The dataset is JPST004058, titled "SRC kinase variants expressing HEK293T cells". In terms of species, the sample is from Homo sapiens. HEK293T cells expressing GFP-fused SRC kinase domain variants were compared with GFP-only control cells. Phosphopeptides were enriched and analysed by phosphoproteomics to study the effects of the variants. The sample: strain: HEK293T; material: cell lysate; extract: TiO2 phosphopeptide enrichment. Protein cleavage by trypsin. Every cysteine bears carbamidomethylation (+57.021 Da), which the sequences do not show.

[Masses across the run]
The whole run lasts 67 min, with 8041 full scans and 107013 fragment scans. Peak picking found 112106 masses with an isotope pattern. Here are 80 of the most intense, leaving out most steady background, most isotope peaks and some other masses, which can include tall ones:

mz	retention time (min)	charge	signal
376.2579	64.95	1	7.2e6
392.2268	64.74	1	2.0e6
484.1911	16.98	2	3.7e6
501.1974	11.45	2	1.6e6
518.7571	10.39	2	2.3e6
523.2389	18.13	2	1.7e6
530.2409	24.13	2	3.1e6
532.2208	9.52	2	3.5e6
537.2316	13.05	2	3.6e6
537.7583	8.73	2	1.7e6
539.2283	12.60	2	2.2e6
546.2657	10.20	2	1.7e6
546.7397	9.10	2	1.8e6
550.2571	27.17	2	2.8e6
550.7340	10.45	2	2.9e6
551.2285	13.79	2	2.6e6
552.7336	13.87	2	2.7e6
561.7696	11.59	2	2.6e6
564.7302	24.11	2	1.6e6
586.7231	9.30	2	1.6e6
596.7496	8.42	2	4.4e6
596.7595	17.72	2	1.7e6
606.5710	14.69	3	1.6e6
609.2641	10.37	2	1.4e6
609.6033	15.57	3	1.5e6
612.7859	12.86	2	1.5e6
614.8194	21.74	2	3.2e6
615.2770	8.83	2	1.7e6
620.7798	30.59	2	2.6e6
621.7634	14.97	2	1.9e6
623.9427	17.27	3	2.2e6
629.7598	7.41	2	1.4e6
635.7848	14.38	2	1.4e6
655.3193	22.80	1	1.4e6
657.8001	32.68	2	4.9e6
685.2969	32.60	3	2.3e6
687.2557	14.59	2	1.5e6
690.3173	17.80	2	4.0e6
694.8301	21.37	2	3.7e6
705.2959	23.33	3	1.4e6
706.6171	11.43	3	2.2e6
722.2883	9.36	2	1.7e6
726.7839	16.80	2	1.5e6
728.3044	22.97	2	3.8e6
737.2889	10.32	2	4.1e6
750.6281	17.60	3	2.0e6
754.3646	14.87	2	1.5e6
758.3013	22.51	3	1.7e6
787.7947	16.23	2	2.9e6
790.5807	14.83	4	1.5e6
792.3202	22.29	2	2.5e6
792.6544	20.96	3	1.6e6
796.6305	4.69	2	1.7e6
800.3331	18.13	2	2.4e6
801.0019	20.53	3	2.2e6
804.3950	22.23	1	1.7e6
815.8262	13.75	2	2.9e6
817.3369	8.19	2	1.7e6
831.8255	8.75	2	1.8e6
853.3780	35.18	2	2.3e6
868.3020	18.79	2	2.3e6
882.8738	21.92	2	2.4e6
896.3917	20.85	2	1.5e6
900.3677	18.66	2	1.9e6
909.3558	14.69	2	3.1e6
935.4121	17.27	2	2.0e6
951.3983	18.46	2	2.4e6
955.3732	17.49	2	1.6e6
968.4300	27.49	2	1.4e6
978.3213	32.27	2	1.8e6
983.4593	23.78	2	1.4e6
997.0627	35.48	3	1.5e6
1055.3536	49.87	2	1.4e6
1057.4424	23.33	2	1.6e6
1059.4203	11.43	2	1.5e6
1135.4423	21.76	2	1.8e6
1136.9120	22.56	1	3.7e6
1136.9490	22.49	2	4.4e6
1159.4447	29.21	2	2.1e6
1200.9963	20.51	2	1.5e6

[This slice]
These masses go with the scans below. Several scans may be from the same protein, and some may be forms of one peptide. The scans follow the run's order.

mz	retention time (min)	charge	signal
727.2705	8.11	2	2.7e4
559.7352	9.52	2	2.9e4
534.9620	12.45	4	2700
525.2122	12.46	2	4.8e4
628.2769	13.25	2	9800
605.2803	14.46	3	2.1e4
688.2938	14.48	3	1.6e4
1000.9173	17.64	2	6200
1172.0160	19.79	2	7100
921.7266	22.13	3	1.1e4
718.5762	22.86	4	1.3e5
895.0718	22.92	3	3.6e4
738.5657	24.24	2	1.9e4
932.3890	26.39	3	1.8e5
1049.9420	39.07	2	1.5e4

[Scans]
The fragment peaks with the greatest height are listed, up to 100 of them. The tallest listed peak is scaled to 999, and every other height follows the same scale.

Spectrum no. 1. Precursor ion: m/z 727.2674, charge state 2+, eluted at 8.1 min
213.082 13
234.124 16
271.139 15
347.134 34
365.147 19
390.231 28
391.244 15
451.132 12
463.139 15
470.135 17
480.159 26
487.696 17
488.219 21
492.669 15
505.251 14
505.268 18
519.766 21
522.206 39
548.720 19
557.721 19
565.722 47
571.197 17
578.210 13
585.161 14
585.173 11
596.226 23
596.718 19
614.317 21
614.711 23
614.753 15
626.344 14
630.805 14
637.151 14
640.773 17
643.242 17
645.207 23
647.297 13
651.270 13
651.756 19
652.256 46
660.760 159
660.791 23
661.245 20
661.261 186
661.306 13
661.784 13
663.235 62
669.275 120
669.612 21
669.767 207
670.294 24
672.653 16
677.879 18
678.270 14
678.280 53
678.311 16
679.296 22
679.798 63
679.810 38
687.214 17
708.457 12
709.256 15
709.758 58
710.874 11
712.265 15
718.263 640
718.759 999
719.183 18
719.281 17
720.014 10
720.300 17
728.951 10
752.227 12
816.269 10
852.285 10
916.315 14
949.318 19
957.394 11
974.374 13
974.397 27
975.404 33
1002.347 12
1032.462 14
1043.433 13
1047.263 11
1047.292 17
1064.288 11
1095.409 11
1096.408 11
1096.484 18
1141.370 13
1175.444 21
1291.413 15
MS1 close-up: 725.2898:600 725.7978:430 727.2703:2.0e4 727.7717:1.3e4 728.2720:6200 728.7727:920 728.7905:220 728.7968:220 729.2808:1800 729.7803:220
Top hit: QPSS[Phospho]PY[Phospho]EDKDK
ID confidence: near certain
From: Serine/arginine repetitive matrix protein 2 (SRRM2, Q9UQ35)
Fragment ions: y3 = 390.23; int(PY[Phospho]E) = 470.14; y7^2 = 487.70; y4 = 505.27; y8-H3PO4^2 = 522.21; y9-H3PO4^2 = 565.72; y8^2 = 571.20; int(PY[Phospho]ED) = 585.16; y9^2 = 614.71; b10-H2O^2 = 645.21; y10^2 = 663.24; prec-H3PO4^2 = 678.28; prec-H2O^2 = 718.26; prec-NH3^2 = 718.76; y7 = 974.40; y7 iso1 = 975.40; b8-NH3 = 1047.26; b8 = 1064.29; y8 = 1141.37

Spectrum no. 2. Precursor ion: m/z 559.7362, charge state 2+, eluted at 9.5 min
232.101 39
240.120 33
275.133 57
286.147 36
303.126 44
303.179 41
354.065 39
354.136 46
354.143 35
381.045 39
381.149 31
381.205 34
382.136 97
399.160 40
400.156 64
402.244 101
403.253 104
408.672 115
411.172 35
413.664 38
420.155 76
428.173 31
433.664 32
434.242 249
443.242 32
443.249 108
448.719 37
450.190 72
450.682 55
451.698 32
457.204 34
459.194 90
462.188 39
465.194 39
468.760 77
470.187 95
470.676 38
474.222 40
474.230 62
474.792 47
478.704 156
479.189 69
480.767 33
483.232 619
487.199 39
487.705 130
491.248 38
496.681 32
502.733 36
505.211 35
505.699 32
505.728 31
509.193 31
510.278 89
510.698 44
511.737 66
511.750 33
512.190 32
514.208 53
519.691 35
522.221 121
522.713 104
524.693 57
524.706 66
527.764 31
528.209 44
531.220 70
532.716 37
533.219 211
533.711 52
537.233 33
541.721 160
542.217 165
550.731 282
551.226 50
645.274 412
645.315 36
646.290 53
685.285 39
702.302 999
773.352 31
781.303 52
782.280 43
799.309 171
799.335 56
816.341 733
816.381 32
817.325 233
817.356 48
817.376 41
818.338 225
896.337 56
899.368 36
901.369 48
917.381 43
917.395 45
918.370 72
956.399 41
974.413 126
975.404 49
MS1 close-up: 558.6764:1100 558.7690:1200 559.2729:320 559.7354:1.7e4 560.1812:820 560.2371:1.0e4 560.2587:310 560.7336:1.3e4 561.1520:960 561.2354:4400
Top hit: GSGTNGY[Phospho]VQR
ID confidence: near certain
From: Serine/arginine repetitive matrix protein 2 (SRRM2, Q9UQ35)
Fragment ions: a4 = 275.13; y2-NH3 = 286.15; b4 = 303.13; y2 = 303.18; b5-H2O = 399.16; y6-NH3^2 = 400.16; y3 = 402.24; y6^2 = 408.67; y7-H2O^2 = 450.19; y7-NH3^2 = 450.68; y7^2 = 459.19; y8-H2O^2 = 478.70; y8-NH3^2 = 479.19; y8^2 = 487.71; y9-H2O^2 = 522.22; y9-NH3^2 = 522.71; y9^2 = 531.22; prec-H2O^2 = 550.73; prec-NH3^2 = 551.23; y4 = 645.27; y5 = 702.30; y6-NH3 = 799.31; y6 = 816.34; y7-H2O = 899.37; y7 = 917.38; y8-H2O = 956.40; y8 = 974.41

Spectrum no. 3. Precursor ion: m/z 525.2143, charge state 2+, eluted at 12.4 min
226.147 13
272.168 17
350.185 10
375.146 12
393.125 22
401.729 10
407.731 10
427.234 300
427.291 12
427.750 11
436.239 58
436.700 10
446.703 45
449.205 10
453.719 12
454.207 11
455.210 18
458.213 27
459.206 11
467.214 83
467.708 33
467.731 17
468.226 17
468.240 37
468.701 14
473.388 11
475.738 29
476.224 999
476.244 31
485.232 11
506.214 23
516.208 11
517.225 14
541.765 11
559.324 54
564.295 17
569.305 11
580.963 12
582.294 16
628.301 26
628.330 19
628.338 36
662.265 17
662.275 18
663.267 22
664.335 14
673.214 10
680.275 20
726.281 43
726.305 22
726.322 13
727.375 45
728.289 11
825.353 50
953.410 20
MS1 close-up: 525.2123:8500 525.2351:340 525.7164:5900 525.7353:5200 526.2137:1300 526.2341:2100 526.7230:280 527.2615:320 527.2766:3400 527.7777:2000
Top hit: S[Phospho]RS[Phospho]LSSPR
ID confidence: very likely
From: Serine/arginine repetitive matrix protein 2 (SRRM2, Q9UQ35)
Fragment ions: y2 = 272.17; b3-H3PO4 = 393.13; prec-H3PO4^2 = 476.22; b4-H3PO4 = 506.21; prec-H2O^2 = 516.21; y5 = 559.32; y6-H3PO4 = 628.34; b5-H2O = 673.21; b6-H3PO4 = 680.28; y6 = 726.32

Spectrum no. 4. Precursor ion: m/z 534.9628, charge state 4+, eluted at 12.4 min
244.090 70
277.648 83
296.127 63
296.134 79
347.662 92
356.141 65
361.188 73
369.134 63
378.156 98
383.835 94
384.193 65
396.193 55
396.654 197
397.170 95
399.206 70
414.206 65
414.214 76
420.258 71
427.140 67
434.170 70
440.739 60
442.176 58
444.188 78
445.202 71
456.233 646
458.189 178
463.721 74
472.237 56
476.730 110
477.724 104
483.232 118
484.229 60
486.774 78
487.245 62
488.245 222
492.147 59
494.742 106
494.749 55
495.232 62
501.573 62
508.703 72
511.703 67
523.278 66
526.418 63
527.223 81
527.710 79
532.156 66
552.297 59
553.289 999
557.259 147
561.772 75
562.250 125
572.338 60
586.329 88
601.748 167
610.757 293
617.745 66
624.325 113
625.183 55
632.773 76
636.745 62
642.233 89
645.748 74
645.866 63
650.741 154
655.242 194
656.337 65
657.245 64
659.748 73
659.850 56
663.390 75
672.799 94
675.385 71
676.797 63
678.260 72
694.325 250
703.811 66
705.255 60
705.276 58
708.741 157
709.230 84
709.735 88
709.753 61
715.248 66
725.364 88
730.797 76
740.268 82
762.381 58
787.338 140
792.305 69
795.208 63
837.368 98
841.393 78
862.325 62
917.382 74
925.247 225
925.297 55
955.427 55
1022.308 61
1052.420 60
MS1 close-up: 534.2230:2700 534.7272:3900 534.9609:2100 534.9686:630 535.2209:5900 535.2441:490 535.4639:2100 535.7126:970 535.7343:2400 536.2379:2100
Top hit: HASS[Phospho]S[Phospho]PES[Phospho]PKPAPAPGSHR
ID confidence: likely
Lower-ranked matches: HAS[Phospho]SS[Phospho]PES[Phospho]PKPAPAPGSHR - long shot; HAS[Phospho]S[Phospho]SPES[Phospho]PKPAPAPGSHR - long shot
From: Serine/arginine repetitive matrix protein 2 (SRRM2, Q9UQ35)
Fragment ions (first sequence): b3 = 296.13; y7^2 = 361.19; y3 = 399.21; y4 = 456.23; b5-H3PO4 = 532.16; y5 = 553.29; y6 = 624.33; b12-H3PO4^2 = 659.75; b12^2 = 708.74; b15-H3PO4^2 = 792.31; b8-H3PO4 = 925.25; b9-H3PO4 = 1022.31

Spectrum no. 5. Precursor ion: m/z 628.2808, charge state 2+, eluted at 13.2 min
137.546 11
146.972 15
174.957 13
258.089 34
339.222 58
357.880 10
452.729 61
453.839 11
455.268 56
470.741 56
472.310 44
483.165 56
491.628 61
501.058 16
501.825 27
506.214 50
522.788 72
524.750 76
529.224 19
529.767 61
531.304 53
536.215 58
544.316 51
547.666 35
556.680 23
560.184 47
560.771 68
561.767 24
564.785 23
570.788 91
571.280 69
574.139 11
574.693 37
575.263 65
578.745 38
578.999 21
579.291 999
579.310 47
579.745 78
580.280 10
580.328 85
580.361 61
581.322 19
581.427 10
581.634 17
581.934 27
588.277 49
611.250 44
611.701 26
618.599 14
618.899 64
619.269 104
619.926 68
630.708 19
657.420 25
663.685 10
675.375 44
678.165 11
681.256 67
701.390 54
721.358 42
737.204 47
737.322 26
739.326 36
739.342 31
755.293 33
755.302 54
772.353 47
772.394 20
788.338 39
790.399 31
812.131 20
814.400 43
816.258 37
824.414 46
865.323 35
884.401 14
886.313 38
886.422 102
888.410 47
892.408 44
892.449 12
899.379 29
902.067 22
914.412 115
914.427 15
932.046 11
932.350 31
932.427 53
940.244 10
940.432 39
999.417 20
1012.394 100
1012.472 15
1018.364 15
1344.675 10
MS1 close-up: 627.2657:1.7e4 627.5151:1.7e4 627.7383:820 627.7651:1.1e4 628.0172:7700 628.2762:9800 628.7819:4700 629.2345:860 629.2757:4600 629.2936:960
Top hit: RSLS[Phospho]GSSPCPK
ID confidence: long shot
Lower-ranked matches: RSLSGS[Phospho]SPCPK - long shot; RS[Phospho]LSGSSPCPK - long shot; RSLSGSS[Phospho]PCPK - long shot
From: Serine/arginine repetitive matrix protein 2 (SRRM2, Q9UQ35)
Fragment ions (first sequence): b4-H2O = 506.21; prec-H3PO4^2 = 579.29; y5 = 588.28; prec-H2O^2 = 619.27; b7 = 755.30; b9-H3PO4 = 914.41; y9-H3PO4 = 914.43; b9 = 1012.39

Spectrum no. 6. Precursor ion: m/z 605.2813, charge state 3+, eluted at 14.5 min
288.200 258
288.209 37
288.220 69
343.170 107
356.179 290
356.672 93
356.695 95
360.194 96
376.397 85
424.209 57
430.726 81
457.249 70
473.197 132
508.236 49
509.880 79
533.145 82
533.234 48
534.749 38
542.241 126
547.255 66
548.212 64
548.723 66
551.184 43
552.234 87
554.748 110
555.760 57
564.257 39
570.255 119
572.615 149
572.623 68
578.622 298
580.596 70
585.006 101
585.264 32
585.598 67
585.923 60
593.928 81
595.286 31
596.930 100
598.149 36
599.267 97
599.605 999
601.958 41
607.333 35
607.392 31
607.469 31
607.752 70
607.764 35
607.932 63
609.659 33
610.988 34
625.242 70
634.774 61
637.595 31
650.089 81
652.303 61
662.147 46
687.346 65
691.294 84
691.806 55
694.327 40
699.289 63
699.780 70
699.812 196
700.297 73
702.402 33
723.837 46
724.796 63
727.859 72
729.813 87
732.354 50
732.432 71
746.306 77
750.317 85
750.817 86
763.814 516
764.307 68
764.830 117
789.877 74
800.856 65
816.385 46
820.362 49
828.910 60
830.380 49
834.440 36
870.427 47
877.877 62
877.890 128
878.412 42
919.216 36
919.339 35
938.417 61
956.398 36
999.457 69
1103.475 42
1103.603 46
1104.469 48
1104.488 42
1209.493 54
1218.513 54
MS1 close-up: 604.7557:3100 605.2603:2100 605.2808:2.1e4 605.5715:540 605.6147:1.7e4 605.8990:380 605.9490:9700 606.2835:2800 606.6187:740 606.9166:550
Top hit: RGERPDY[Phospho]KGEEELR
ID confidence: near certain
From: Serine/arginine repetitive matrix protein 2 (SRRM2, Q9UQ35)
Fragment ions: y2 = 288.20; b3 = 343.17; b6^2 = 356.18; y7^2 = 430.73; b8-NH3^2 = 533.23; y8^2 = 552.23; b9^2 = 570.26; prec-H3PO4^3 = 572.62; prec-H2O^3 = 599.27; prec-NH3^3 = 599.61; b10^2 = 634.77; b6-NH3 = 694.33; b11^2 = 699.29; y6 = 732.35; b12^2 = 763.81; y12^2 = 800.86; b13^2 = 820.36; y8 = 1103.48; y8 iso1 = 1104.47; y9 = 1218.51

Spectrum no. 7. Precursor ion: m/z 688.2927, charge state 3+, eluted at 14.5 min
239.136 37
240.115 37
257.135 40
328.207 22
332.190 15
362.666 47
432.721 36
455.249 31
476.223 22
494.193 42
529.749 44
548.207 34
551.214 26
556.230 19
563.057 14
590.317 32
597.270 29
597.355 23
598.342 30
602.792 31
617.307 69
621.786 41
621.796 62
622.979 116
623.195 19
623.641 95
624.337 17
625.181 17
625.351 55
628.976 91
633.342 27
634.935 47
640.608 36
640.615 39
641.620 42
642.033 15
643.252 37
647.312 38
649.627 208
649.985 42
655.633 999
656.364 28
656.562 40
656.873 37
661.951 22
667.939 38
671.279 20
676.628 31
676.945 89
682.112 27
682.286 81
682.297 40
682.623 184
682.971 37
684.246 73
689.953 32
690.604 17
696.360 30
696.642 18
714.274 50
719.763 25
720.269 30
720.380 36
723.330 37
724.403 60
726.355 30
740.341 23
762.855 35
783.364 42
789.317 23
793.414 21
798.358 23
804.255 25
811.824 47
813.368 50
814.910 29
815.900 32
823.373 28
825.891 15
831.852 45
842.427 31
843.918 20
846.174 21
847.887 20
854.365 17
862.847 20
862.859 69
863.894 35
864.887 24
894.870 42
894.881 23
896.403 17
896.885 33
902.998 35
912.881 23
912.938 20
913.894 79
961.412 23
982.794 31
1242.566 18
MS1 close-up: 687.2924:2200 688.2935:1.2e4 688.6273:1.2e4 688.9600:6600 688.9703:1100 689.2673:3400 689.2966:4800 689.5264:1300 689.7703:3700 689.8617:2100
Top hit: THTTALAGRS[Phospho]PS[Phospho]PAS[Phospho]GRR
ID confidence: near certain
From: Serine/arginine repetitive matrix protein 2 (SRRM2, Q9UQ35)
Fragment ions: b9^2 = 455.25; y8^2 = 494.19; b10-H2O^2 = 529.75; b12-H3PO4^2 = 621.79; y6-H3PO4 = 625.35; prec-H3PO4^3 = 655.63; prec-H2O^3 = 682.29; prec-NH3^3 = 682.62; y11^2 = 684.25; b7 = 696.36; y12^2 = 719.76; y12^2 iso1 = 720.27; y6 = 723.33; y14-H3PO4^2 = 762.86; b15-H3PO4^2 = 789.32; y14^2 = 811.82; y15-H3PO4^2 = 813.37; y16-H3PO4^2 = 863.89; y16^2 = 912.88; b12-H3PO4 = 1242.57

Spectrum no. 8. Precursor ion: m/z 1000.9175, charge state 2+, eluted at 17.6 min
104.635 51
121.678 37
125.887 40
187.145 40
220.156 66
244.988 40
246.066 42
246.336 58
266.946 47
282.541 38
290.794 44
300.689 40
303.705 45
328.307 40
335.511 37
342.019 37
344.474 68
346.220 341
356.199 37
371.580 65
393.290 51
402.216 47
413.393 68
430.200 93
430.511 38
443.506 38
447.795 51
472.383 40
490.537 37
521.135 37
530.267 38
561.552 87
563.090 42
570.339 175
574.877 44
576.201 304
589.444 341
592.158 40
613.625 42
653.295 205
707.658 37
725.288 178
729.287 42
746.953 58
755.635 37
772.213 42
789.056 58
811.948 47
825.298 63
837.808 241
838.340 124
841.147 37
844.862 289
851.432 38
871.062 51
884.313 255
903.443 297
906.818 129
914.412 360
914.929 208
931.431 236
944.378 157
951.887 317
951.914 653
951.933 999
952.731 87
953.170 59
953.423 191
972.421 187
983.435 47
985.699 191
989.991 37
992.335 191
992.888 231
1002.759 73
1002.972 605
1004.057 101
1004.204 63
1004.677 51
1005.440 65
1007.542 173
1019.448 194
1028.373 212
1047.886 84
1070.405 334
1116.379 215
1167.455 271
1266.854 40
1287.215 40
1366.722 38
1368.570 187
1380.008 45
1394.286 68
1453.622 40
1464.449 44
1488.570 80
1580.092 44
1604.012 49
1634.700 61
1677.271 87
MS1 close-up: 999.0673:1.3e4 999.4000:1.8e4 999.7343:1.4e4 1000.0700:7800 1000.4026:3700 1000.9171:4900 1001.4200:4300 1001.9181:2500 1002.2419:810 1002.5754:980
Top hit: LPQSSSSES[Phospho]SPPSPQPT[Phospho]K
ID confidence: long shot
Lower-ranked matches: LPQSSSSESS[Phospho]PPSPQPT[Phospho]K - long shot; LPQSSS[Phospho]SESSPPSPQPT[Phospho]K - long shot; LPQSSSS[Phospho]ESSPPSPQPT[Phospho]K - long shot
From: Serine/arginine repetitive matrix protein 2 (SRRM2, Q9UQ35), if the peptide is right
Fragment ions (first sequence): y8-NH3 = 914.41; y8 = 931.43; y17^2 = 944.38; prec-H3PO4^2 = 951.93; b10-H3PO4 = 972.42; b10 = 1070.41; b11 = 1167.46; y13 = 1488.57

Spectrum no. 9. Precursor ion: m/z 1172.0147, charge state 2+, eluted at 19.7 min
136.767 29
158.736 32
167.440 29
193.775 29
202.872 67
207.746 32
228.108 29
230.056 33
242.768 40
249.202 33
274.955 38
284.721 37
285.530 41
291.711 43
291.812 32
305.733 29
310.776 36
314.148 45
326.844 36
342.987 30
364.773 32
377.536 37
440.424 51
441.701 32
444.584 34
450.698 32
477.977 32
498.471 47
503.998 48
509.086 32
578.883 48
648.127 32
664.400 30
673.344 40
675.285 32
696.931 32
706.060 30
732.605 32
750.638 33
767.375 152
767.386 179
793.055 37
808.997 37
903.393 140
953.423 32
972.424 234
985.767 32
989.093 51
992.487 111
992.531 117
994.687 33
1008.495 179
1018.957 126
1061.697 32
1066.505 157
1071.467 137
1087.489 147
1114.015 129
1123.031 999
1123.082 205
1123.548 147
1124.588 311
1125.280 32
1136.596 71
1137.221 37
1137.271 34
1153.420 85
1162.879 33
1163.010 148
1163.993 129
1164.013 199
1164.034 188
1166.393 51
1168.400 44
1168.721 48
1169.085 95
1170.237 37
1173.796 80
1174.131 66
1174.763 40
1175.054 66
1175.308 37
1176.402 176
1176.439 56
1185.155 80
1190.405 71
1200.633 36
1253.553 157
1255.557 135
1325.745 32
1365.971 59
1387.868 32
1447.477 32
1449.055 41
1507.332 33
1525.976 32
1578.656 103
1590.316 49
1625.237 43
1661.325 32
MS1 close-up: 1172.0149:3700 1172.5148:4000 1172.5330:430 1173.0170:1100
Top hit: LPQSSSSESSPPS[Phospho]PQPTKVS[Phospho]R
ID confidence: long shot
Lower-ranked matches: LPQSSSSESS[Phospho]PPSPQPTKVS[Phospho]R - long shot; LPQSSSSESSPPS[Phospho]PQPT[Phospho]KVSR - long shot; LPQSSSSES[Phospho]SPPSPQPTKVS[Phospho]R - long shot
From: Serine/arginine repetitive matrix protein 2 (SRRM2, Q9UQ35), if the peptide is right
Fragment ions (first sequence): y6 = 767.39; b9 = 903.39; b10-H2O = 972.42; y8 = 992.49; y20-H3PO4^2 = 1066.51; b11 = 1087.49; prec-H3PO4^2 = 1123.03; prec-H2O^2 = 1163.01; b13-H3PO4 = 1253.55

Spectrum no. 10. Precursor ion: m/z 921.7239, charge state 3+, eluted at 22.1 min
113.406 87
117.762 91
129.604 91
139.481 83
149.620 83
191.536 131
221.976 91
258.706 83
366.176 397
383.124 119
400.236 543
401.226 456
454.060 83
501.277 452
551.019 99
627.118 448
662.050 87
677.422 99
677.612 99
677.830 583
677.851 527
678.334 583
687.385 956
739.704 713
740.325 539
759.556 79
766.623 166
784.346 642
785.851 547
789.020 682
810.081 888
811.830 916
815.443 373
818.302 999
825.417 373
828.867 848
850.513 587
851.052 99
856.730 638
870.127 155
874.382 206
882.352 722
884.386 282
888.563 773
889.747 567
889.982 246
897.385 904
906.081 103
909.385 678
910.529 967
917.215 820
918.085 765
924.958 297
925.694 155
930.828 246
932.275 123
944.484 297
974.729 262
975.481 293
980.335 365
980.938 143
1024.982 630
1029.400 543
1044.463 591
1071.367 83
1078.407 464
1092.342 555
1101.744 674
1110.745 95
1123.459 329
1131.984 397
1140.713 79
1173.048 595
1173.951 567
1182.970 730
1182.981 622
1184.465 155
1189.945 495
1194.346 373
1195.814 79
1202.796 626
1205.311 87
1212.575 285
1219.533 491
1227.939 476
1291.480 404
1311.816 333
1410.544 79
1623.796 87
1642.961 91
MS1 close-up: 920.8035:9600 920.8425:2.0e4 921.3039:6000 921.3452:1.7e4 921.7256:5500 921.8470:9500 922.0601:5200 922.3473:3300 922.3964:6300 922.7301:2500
Top hit: S[Phospho]GT[Phospho]PPRQGS[Phospho]ITSPQANEQSVTPQR
ID confidence: long shot
Lower-ranked matches: S[Phospho]GT[Phospho]PPRQGSITS[Phospho]PQANEQSVTPQR - long shot; SGT[Phospho]PPRQGS[Phospho]ITS[Phospho]PQANEQSVTPQR - long shot; S[Phospho]GTPPRQGS[Phospho]ITS[Phospho]PQANEQSVTPQR - long shot
From: Serine/arginine repetitive matrix protein 2 (SRRM2, Q9UQ35), if the peptide is right
Fragment ions (first sequence): y3 = 400.24; y4 = 501.28; y12^2 = 677.83; y12^2 iso1 = 678.33; y6 = 687.39; y7 = 815.44; y8 = 944.48; b10-H3PO4 = 1123.46; b21-NH3^2 = 1173.95

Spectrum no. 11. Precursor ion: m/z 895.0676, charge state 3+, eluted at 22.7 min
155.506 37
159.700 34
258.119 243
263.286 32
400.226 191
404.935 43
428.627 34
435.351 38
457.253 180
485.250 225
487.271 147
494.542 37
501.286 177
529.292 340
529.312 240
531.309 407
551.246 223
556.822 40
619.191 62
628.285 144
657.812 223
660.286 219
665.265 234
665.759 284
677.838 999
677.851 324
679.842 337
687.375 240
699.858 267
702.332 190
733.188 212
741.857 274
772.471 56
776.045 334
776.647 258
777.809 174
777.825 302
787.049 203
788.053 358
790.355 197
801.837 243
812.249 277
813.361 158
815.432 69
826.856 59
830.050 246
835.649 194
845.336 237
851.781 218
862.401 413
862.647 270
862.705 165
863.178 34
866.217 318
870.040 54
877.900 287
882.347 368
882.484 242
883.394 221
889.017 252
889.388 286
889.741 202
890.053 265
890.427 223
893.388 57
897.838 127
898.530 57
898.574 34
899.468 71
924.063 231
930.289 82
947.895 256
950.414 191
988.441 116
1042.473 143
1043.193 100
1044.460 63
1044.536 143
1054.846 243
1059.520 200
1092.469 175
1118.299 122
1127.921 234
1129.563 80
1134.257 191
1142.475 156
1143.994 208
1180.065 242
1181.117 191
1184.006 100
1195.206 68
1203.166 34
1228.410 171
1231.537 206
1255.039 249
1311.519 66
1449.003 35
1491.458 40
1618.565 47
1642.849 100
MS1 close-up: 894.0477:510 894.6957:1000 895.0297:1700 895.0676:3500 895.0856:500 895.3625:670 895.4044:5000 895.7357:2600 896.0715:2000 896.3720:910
Top hit: S[Phospho]GT[Phospho]PPRQGSITSPQANEQSVTPQR
ID confidence: long shot
Lower-ranked matches: S[Phospho]GTPPRQGS[Phospho]ITSPQANEQSVTPQR - long shot; SGT[Phospho]PPRQGS[Phospho]ITSPQANEQSVTPQR - long shot; S[Phospho]GTPPRQGSITS[Phospho]PQANEQSVTPQR - long shot
From: Serine/arginine repetitive matrix protein 2 (SRRM2, Q9UQ35), if the peptide is right
Fragment ions (first sequence): y3 = 400.23; y4 = 501.29; b12^2 = 665.27; y12^2 = 677.84; y6 = 687.38; b14^2 = 777.83; y7 = 815.43; prec-H3PO4^3 = 862.40; prec-NH3^3 = 889.39; y10 = 1129.56; b21^2 = 1142.48; y22-H3PO4^2 = 1181.12; b12-H3PO4 = 1231.54; b23^2 = 1255.04; b12-H2O = 1311.52

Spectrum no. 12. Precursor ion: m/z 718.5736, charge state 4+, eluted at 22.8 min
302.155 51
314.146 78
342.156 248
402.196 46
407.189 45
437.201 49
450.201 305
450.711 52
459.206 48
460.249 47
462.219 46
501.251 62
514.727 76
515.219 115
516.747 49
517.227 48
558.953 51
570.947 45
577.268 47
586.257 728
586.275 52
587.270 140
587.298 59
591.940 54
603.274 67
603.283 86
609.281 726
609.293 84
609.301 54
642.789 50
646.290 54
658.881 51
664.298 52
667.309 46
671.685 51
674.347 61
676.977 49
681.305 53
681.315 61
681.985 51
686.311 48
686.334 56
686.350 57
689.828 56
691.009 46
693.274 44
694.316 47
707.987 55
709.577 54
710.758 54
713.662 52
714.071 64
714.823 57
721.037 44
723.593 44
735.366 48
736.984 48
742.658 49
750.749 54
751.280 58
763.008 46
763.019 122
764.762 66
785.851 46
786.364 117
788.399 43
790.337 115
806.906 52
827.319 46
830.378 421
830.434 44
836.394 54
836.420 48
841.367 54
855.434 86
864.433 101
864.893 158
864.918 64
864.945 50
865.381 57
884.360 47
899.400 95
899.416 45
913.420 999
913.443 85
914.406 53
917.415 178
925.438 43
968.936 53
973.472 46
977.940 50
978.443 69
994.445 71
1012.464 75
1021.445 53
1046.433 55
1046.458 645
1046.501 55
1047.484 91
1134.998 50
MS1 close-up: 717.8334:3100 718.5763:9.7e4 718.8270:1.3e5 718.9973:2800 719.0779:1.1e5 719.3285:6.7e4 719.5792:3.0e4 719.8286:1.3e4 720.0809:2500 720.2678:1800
Top hit: RGEGDAPFSEPGTTSTQRPSS[Phospho]PETATK
ID confidence: toss-up
Lower-ranked matches: RGEGDAPFSEPGTTSTQRPS[Phospho]SPETATK - long shot; RGEGDAPFSEPGTTSTQRPSSPET[Phospho]ATK - long shot; RGEGDAPFSEPGTTS[Phospho]TQRPSSPETATK - long shot
From: Serine/arginine repetitive matrix protein 2 (SRRM2, Q9UQ35), if the peptide is right
Fragment ions (first sequence): b7^2 = 342.16; b9-H2O^2 = 450.20; b9^2 = 459.21; b10-H2O^2 = 514.73; b5 = 515.22; y10^2 = 577.27; b6 = 586.26; y17^3 = 609.28; b13-NH3^2 = 642.79; y19^3 = 681.31; y13-H3PO4^2 = 686.35; prec-H2O^4 = 714.07; b21^3 = 742.66; y14^2 = 785.85; y22^3 = 786.36; b8 = 830.38; y15^2 = 836.39; y17-H3PO4^2 = 864.43; y16^2 = 864.89; b9-H2O = 899.40; y17^2 = 913.42; b9 = 917.42; y18-H2O^2 = 968.94; y18^2 = 977.94; y18^2 iso1 = 978.44; y19-H2O^2 = 1012.46; y19^2 = 1021.45; b10 = 1046.46; y21-NH3^2 = 1135.00

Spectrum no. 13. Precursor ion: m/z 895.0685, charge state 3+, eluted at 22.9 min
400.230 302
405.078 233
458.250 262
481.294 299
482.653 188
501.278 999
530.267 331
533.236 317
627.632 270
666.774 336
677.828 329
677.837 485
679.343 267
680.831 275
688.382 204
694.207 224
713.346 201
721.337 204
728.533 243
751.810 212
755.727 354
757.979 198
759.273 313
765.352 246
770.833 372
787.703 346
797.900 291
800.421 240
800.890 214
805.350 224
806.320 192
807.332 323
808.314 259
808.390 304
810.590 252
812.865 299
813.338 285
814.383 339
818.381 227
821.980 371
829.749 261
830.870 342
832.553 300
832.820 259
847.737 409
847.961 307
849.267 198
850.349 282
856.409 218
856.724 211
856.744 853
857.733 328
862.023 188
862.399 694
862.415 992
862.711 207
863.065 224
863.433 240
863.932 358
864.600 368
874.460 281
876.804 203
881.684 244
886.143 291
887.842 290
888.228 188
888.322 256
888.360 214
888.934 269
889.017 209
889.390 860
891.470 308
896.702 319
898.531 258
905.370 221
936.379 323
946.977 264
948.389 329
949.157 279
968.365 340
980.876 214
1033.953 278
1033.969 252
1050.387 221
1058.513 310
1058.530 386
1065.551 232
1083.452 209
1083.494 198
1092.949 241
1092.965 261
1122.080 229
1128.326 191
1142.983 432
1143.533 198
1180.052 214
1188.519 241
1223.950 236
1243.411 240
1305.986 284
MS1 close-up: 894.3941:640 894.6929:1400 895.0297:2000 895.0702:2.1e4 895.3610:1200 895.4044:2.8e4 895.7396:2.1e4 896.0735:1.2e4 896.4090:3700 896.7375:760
Top hit: SGT[Phospho]PPRQGSITS[Phospho]PQANEQSVTPQR
ID confidence: long shot
Lower-ranked matches: S[Phospho]GTPPRQGSITS[Phospho]PQANEQSVTPQR - long shot; SGTPPRQGS[Phospho]ITS[Phospho]PQANEQSVTPQR - long shot; SGT[Phospho]PPRQGSIT[Phospho]SPQANEQSVTPQR - long shot
From: Serine/arginine repetitive matrix protein 2 (SRRM2, Q9UQ35), if the peptide is right
Fragment ions (first sequence): y3 = 400.23; y4 = 501.28; y12^2 = 677.84; b15^2 = 813.34; prec-H3PO4^3 = 862.42; prec-NH3^3 = 889.39; b9 = 948.39; y9 = 1058.53; b20-NH3^2 = 1083.45

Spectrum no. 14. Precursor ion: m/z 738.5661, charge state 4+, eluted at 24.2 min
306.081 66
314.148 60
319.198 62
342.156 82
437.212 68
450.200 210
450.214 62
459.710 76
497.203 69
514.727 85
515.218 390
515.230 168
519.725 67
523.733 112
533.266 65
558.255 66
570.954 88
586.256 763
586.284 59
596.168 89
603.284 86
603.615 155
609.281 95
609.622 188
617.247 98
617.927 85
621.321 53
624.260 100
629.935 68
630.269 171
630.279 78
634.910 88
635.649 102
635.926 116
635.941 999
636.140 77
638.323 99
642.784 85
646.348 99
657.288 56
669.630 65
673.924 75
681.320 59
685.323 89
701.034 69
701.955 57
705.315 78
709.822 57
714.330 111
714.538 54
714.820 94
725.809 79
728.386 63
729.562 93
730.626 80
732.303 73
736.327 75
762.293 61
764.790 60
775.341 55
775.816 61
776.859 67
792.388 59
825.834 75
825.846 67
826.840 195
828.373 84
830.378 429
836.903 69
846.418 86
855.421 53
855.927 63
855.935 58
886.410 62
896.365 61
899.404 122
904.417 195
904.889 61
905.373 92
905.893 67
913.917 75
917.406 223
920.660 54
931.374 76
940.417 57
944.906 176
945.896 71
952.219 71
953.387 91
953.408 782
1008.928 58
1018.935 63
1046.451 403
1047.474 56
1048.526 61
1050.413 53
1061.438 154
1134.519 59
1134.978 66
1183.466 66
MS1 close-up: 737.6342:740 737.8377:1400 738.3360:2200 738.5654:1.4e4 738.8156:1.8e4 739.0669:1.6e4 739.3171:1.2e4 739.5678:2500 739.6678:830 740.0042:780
Top hit: RGEGDAPFSEPGTTSTQRPS[Phospho]S[Phospho]PETATK
ID confidence: long shot
Lower-ranked matches: RGEGDAPFSEPGTTS[Phospho]TQRPSS[Phospho]PETATK - long shot; RGEGDAPFSEPGTT[Phospho]STQRPSS[Phospho]PETATK - long shot; RGEGDAPFSEPGTTS[Phospho]T[Phospho]QRPSSPETATK - long shot
From: Serine/arginine repetitive matrix protein 2 (SRRM2, Q9UQ35), if the peptide is right
Fragment ions (first sequence): y3 = 319.20; b7^2 = 342.16; b9-H2O^2 = 450.20; b5-H2O = 497.20; b10-H2O^2 = 514.73; b5 = 515.22; b10^2 = 523.73; int(PFSEP) = 558.26; b6 = 586.26; y10^2 = 617.25; y17^3 = 635.94; b13-NH3^2 = 642.78; y6 = 646.35; b15-H2O^2 = 736.33; y14-H3PO4^2 = 776.86; y14^2 = 825.85; b8 = 830.38; y16-NH3^2 = 896.37; b9-H2O = 899.40; y17-H3PO4^2 = 904.42; y16^2 = 904.89; b9 = 917.41; y17-NH3^2 = 944.91; y17^2 = 953.41; y18-H2O^2 = 1008.93; b10 = 1046.45; y19^2 = 1061.44; y21-H3PO4^2 = 1134.52; y20^2 = 1134.98

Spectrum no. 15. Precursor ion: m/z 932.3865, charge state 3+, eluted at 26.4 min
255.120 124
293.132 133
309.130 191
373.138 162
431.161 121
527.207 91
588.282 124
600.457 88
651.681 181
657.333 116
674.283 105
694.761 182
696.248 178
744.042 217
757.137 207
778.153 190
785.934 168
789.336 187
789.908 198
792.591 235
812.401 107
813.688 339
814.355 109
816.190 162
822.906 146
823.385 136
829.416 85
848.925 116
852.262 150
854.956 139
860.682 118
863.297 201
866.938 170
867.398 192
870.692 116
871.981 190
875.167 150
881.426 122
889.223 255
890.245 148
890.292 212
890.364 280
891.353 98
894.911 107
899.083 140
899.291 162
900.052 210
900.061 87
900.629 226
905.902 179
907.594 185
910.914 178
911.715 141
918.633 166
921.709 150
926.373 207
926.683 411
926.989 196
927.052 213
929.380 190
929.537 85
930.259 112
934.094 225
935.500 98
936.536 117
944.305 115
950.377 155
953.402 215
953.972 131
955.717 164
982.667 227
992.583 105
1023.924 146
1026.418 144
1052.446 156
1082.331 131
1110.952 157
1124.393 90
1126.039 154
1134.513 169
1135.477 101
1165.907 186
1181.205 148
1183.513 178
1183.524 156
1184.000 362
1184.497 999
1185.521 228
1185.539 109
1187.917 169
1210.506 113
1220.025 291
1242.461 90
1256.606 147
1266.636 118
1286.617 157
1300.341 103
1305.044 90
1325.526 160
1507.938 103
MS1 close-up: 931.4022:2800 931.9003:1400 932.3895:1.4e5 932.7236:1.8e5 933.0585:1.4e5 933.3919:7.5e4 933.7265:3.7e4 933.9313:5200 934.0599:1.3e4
Top hit: GEGDAPFSEPGTTSTQRPS[Phospho]S[Phospho]PETATK
ID confidence: long shot
Lower-ranked matches: GEGDAPFSEPGTTS[Phospho]TQRPSS[Phospho]PETATK - long shot; GEGDAPFSEPGTTSTQRPSS[Phospho]PET[Phospho]ATK - long shot; GEGDAPFSEPGTTSTQRPSS[Phospho]PETAT[Phospho]K - long shot
From: Serine/arginine repetitive matrix protein 2 (SRRM2, Q9UQ35), if the peptide is right
Fragment ions (first sequence): b6 = 527.21; b7 = 674.28; b9 = 890.36; prec-H2O^3 = 926.37; y17^2 = 953.40; b11-H2O = 1026.42; y19-H2O^2 = 1052.45; y21-H3PO4^2 = 1134.51; y21^2 = 1183.51; y22-NH3^2 = 1210.51; y24^2 = 1305.04

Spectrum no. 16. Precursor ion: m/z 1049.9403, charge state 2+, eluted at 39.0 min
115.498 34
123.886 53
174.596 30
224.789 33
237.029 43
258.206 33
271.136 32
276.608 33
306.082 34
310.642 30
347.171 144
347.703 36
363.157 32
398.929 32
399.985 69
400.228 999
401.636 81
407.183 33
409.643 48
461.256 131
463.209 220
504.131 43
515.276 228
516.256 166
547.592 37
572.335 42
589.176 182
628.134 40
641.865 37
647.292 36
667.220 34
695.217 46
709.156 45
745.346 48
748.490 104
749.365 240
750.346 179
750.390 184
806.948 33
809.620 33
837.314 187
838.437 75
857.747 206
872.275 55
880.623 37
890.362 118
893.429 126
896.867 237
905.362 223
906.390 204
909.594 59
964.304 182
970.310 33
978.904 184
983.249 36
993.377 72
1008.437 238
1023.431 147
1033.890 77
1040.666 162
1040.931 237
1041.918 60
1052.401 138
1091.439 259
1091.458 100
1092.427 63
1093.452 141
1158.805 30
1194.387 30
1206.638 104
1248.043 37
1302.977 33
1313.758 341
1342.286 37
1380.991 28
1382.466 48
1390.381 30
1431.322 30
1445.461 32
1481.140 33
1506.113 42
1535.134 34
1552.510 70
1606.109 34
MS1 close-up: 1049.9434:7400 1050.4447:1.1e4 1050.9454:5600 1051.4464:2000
Top hit: AAFGISDSY[Phospho]VDGSSFDPQR
ID confidence: toss-up
Lower-ranked matches: AAFGISDS[Phospho]YVDGSSFDPQR - long shot; AAFGIS[Phospho]DSYVDGSSFDPQR - long shot
From: Serine/arginine repetitive matrix protein 2 (SRRM2, Q9UQ35)
Fragment ions (first sequence): b4 = 347.17; y3 = 400.23; y6 = 749.37; y8 = 893.43; y16-NH3^2 = 896.87; y16^2 = 905.36; y17^2 = 978.90; y9 = 1008.44; prec-H2O^2 = 1040.93; b10 = 1091.44

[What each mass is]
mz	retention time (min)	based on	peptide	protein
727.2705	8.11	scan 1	QPSS[Phospho]PY[Phospho]EDKDK	SRRM2
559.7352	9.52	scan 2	GSGTNGY[Phospho]VQR	SRRM2
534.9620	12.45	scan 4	HASS[Phospho]S[Phospho]PES[Phospho]PKPAPAPGSHR (site uncertain)	SRRM2
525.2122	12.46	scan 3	S[Phospho]RS[Phospho]LSSPR	SRRM2
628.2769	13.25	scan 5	RSLS[Phospho]GSSPCPK (site uncertain)	SRRM2
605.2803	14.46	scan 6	RGERPDY[Phospho]KGEEELR	SRRM2
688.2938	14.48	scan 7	THTTALAGRS[Phospho]PS[Phospho]PAS[Phospho]GRR	SRRM2
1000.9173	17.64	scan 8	LPQSSSSES[Phospho]SPPSPQPT[Phospho]K (only a guess)	SRRM2, if the peptide is right
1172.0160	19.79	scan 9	LPQSSSSESSPPS[Phospho]PQPTKVS[Phospho]R (only a guess)	SRRM2, if the peptide is right
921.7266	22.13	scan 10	S[Phospho]GT[Phospho]PPRQGS[Phospho]ITSPQANEQSVTPQR (only a guess)	SRRM2, if the peptide is right
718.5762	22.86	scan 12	RGEGDAPFSEPGTTSTQRPSS[Phospho]PETATK (only a guess)	SRRM2, if the peptide is right
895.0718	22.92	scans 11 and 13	S[Phospho]GT[Phospho]PPRQGSITSPQANEQSVTPQR (only a guess)	SRRM2, if the peptide is right
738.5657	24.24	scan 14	RGEGDAPFSEPGTTSTQRPS[Phospho]S[Phospho]PETATK (only a guess)	SRRM2, if the peptide is right
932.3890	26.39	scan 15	GEGDAPFSEPGTTSTQRPS[Phospho]S[Phospho]PETATK (only a guess)	SRRM2, if the peptide is right
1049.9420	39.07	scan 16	AAFGISDSY[Phospho]VDGSSFDPQR (site uncertain)	SRRM2

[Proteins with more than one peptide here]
- Scans 1, 2, 3, 4, 5, 6, 7 and 16: 8 peptides of Serine/arginine repetitive matrix protein 2 (SRRM2, Q9UQ35). These scans cover residues 12-21, 30-43, 137-155, 286-303, 330-340, 433-451, 759-766 and 777-787 of its 2752 residues. Scans 8, 9, 10, 11, 12, 13, 14 and 15 may belong here too.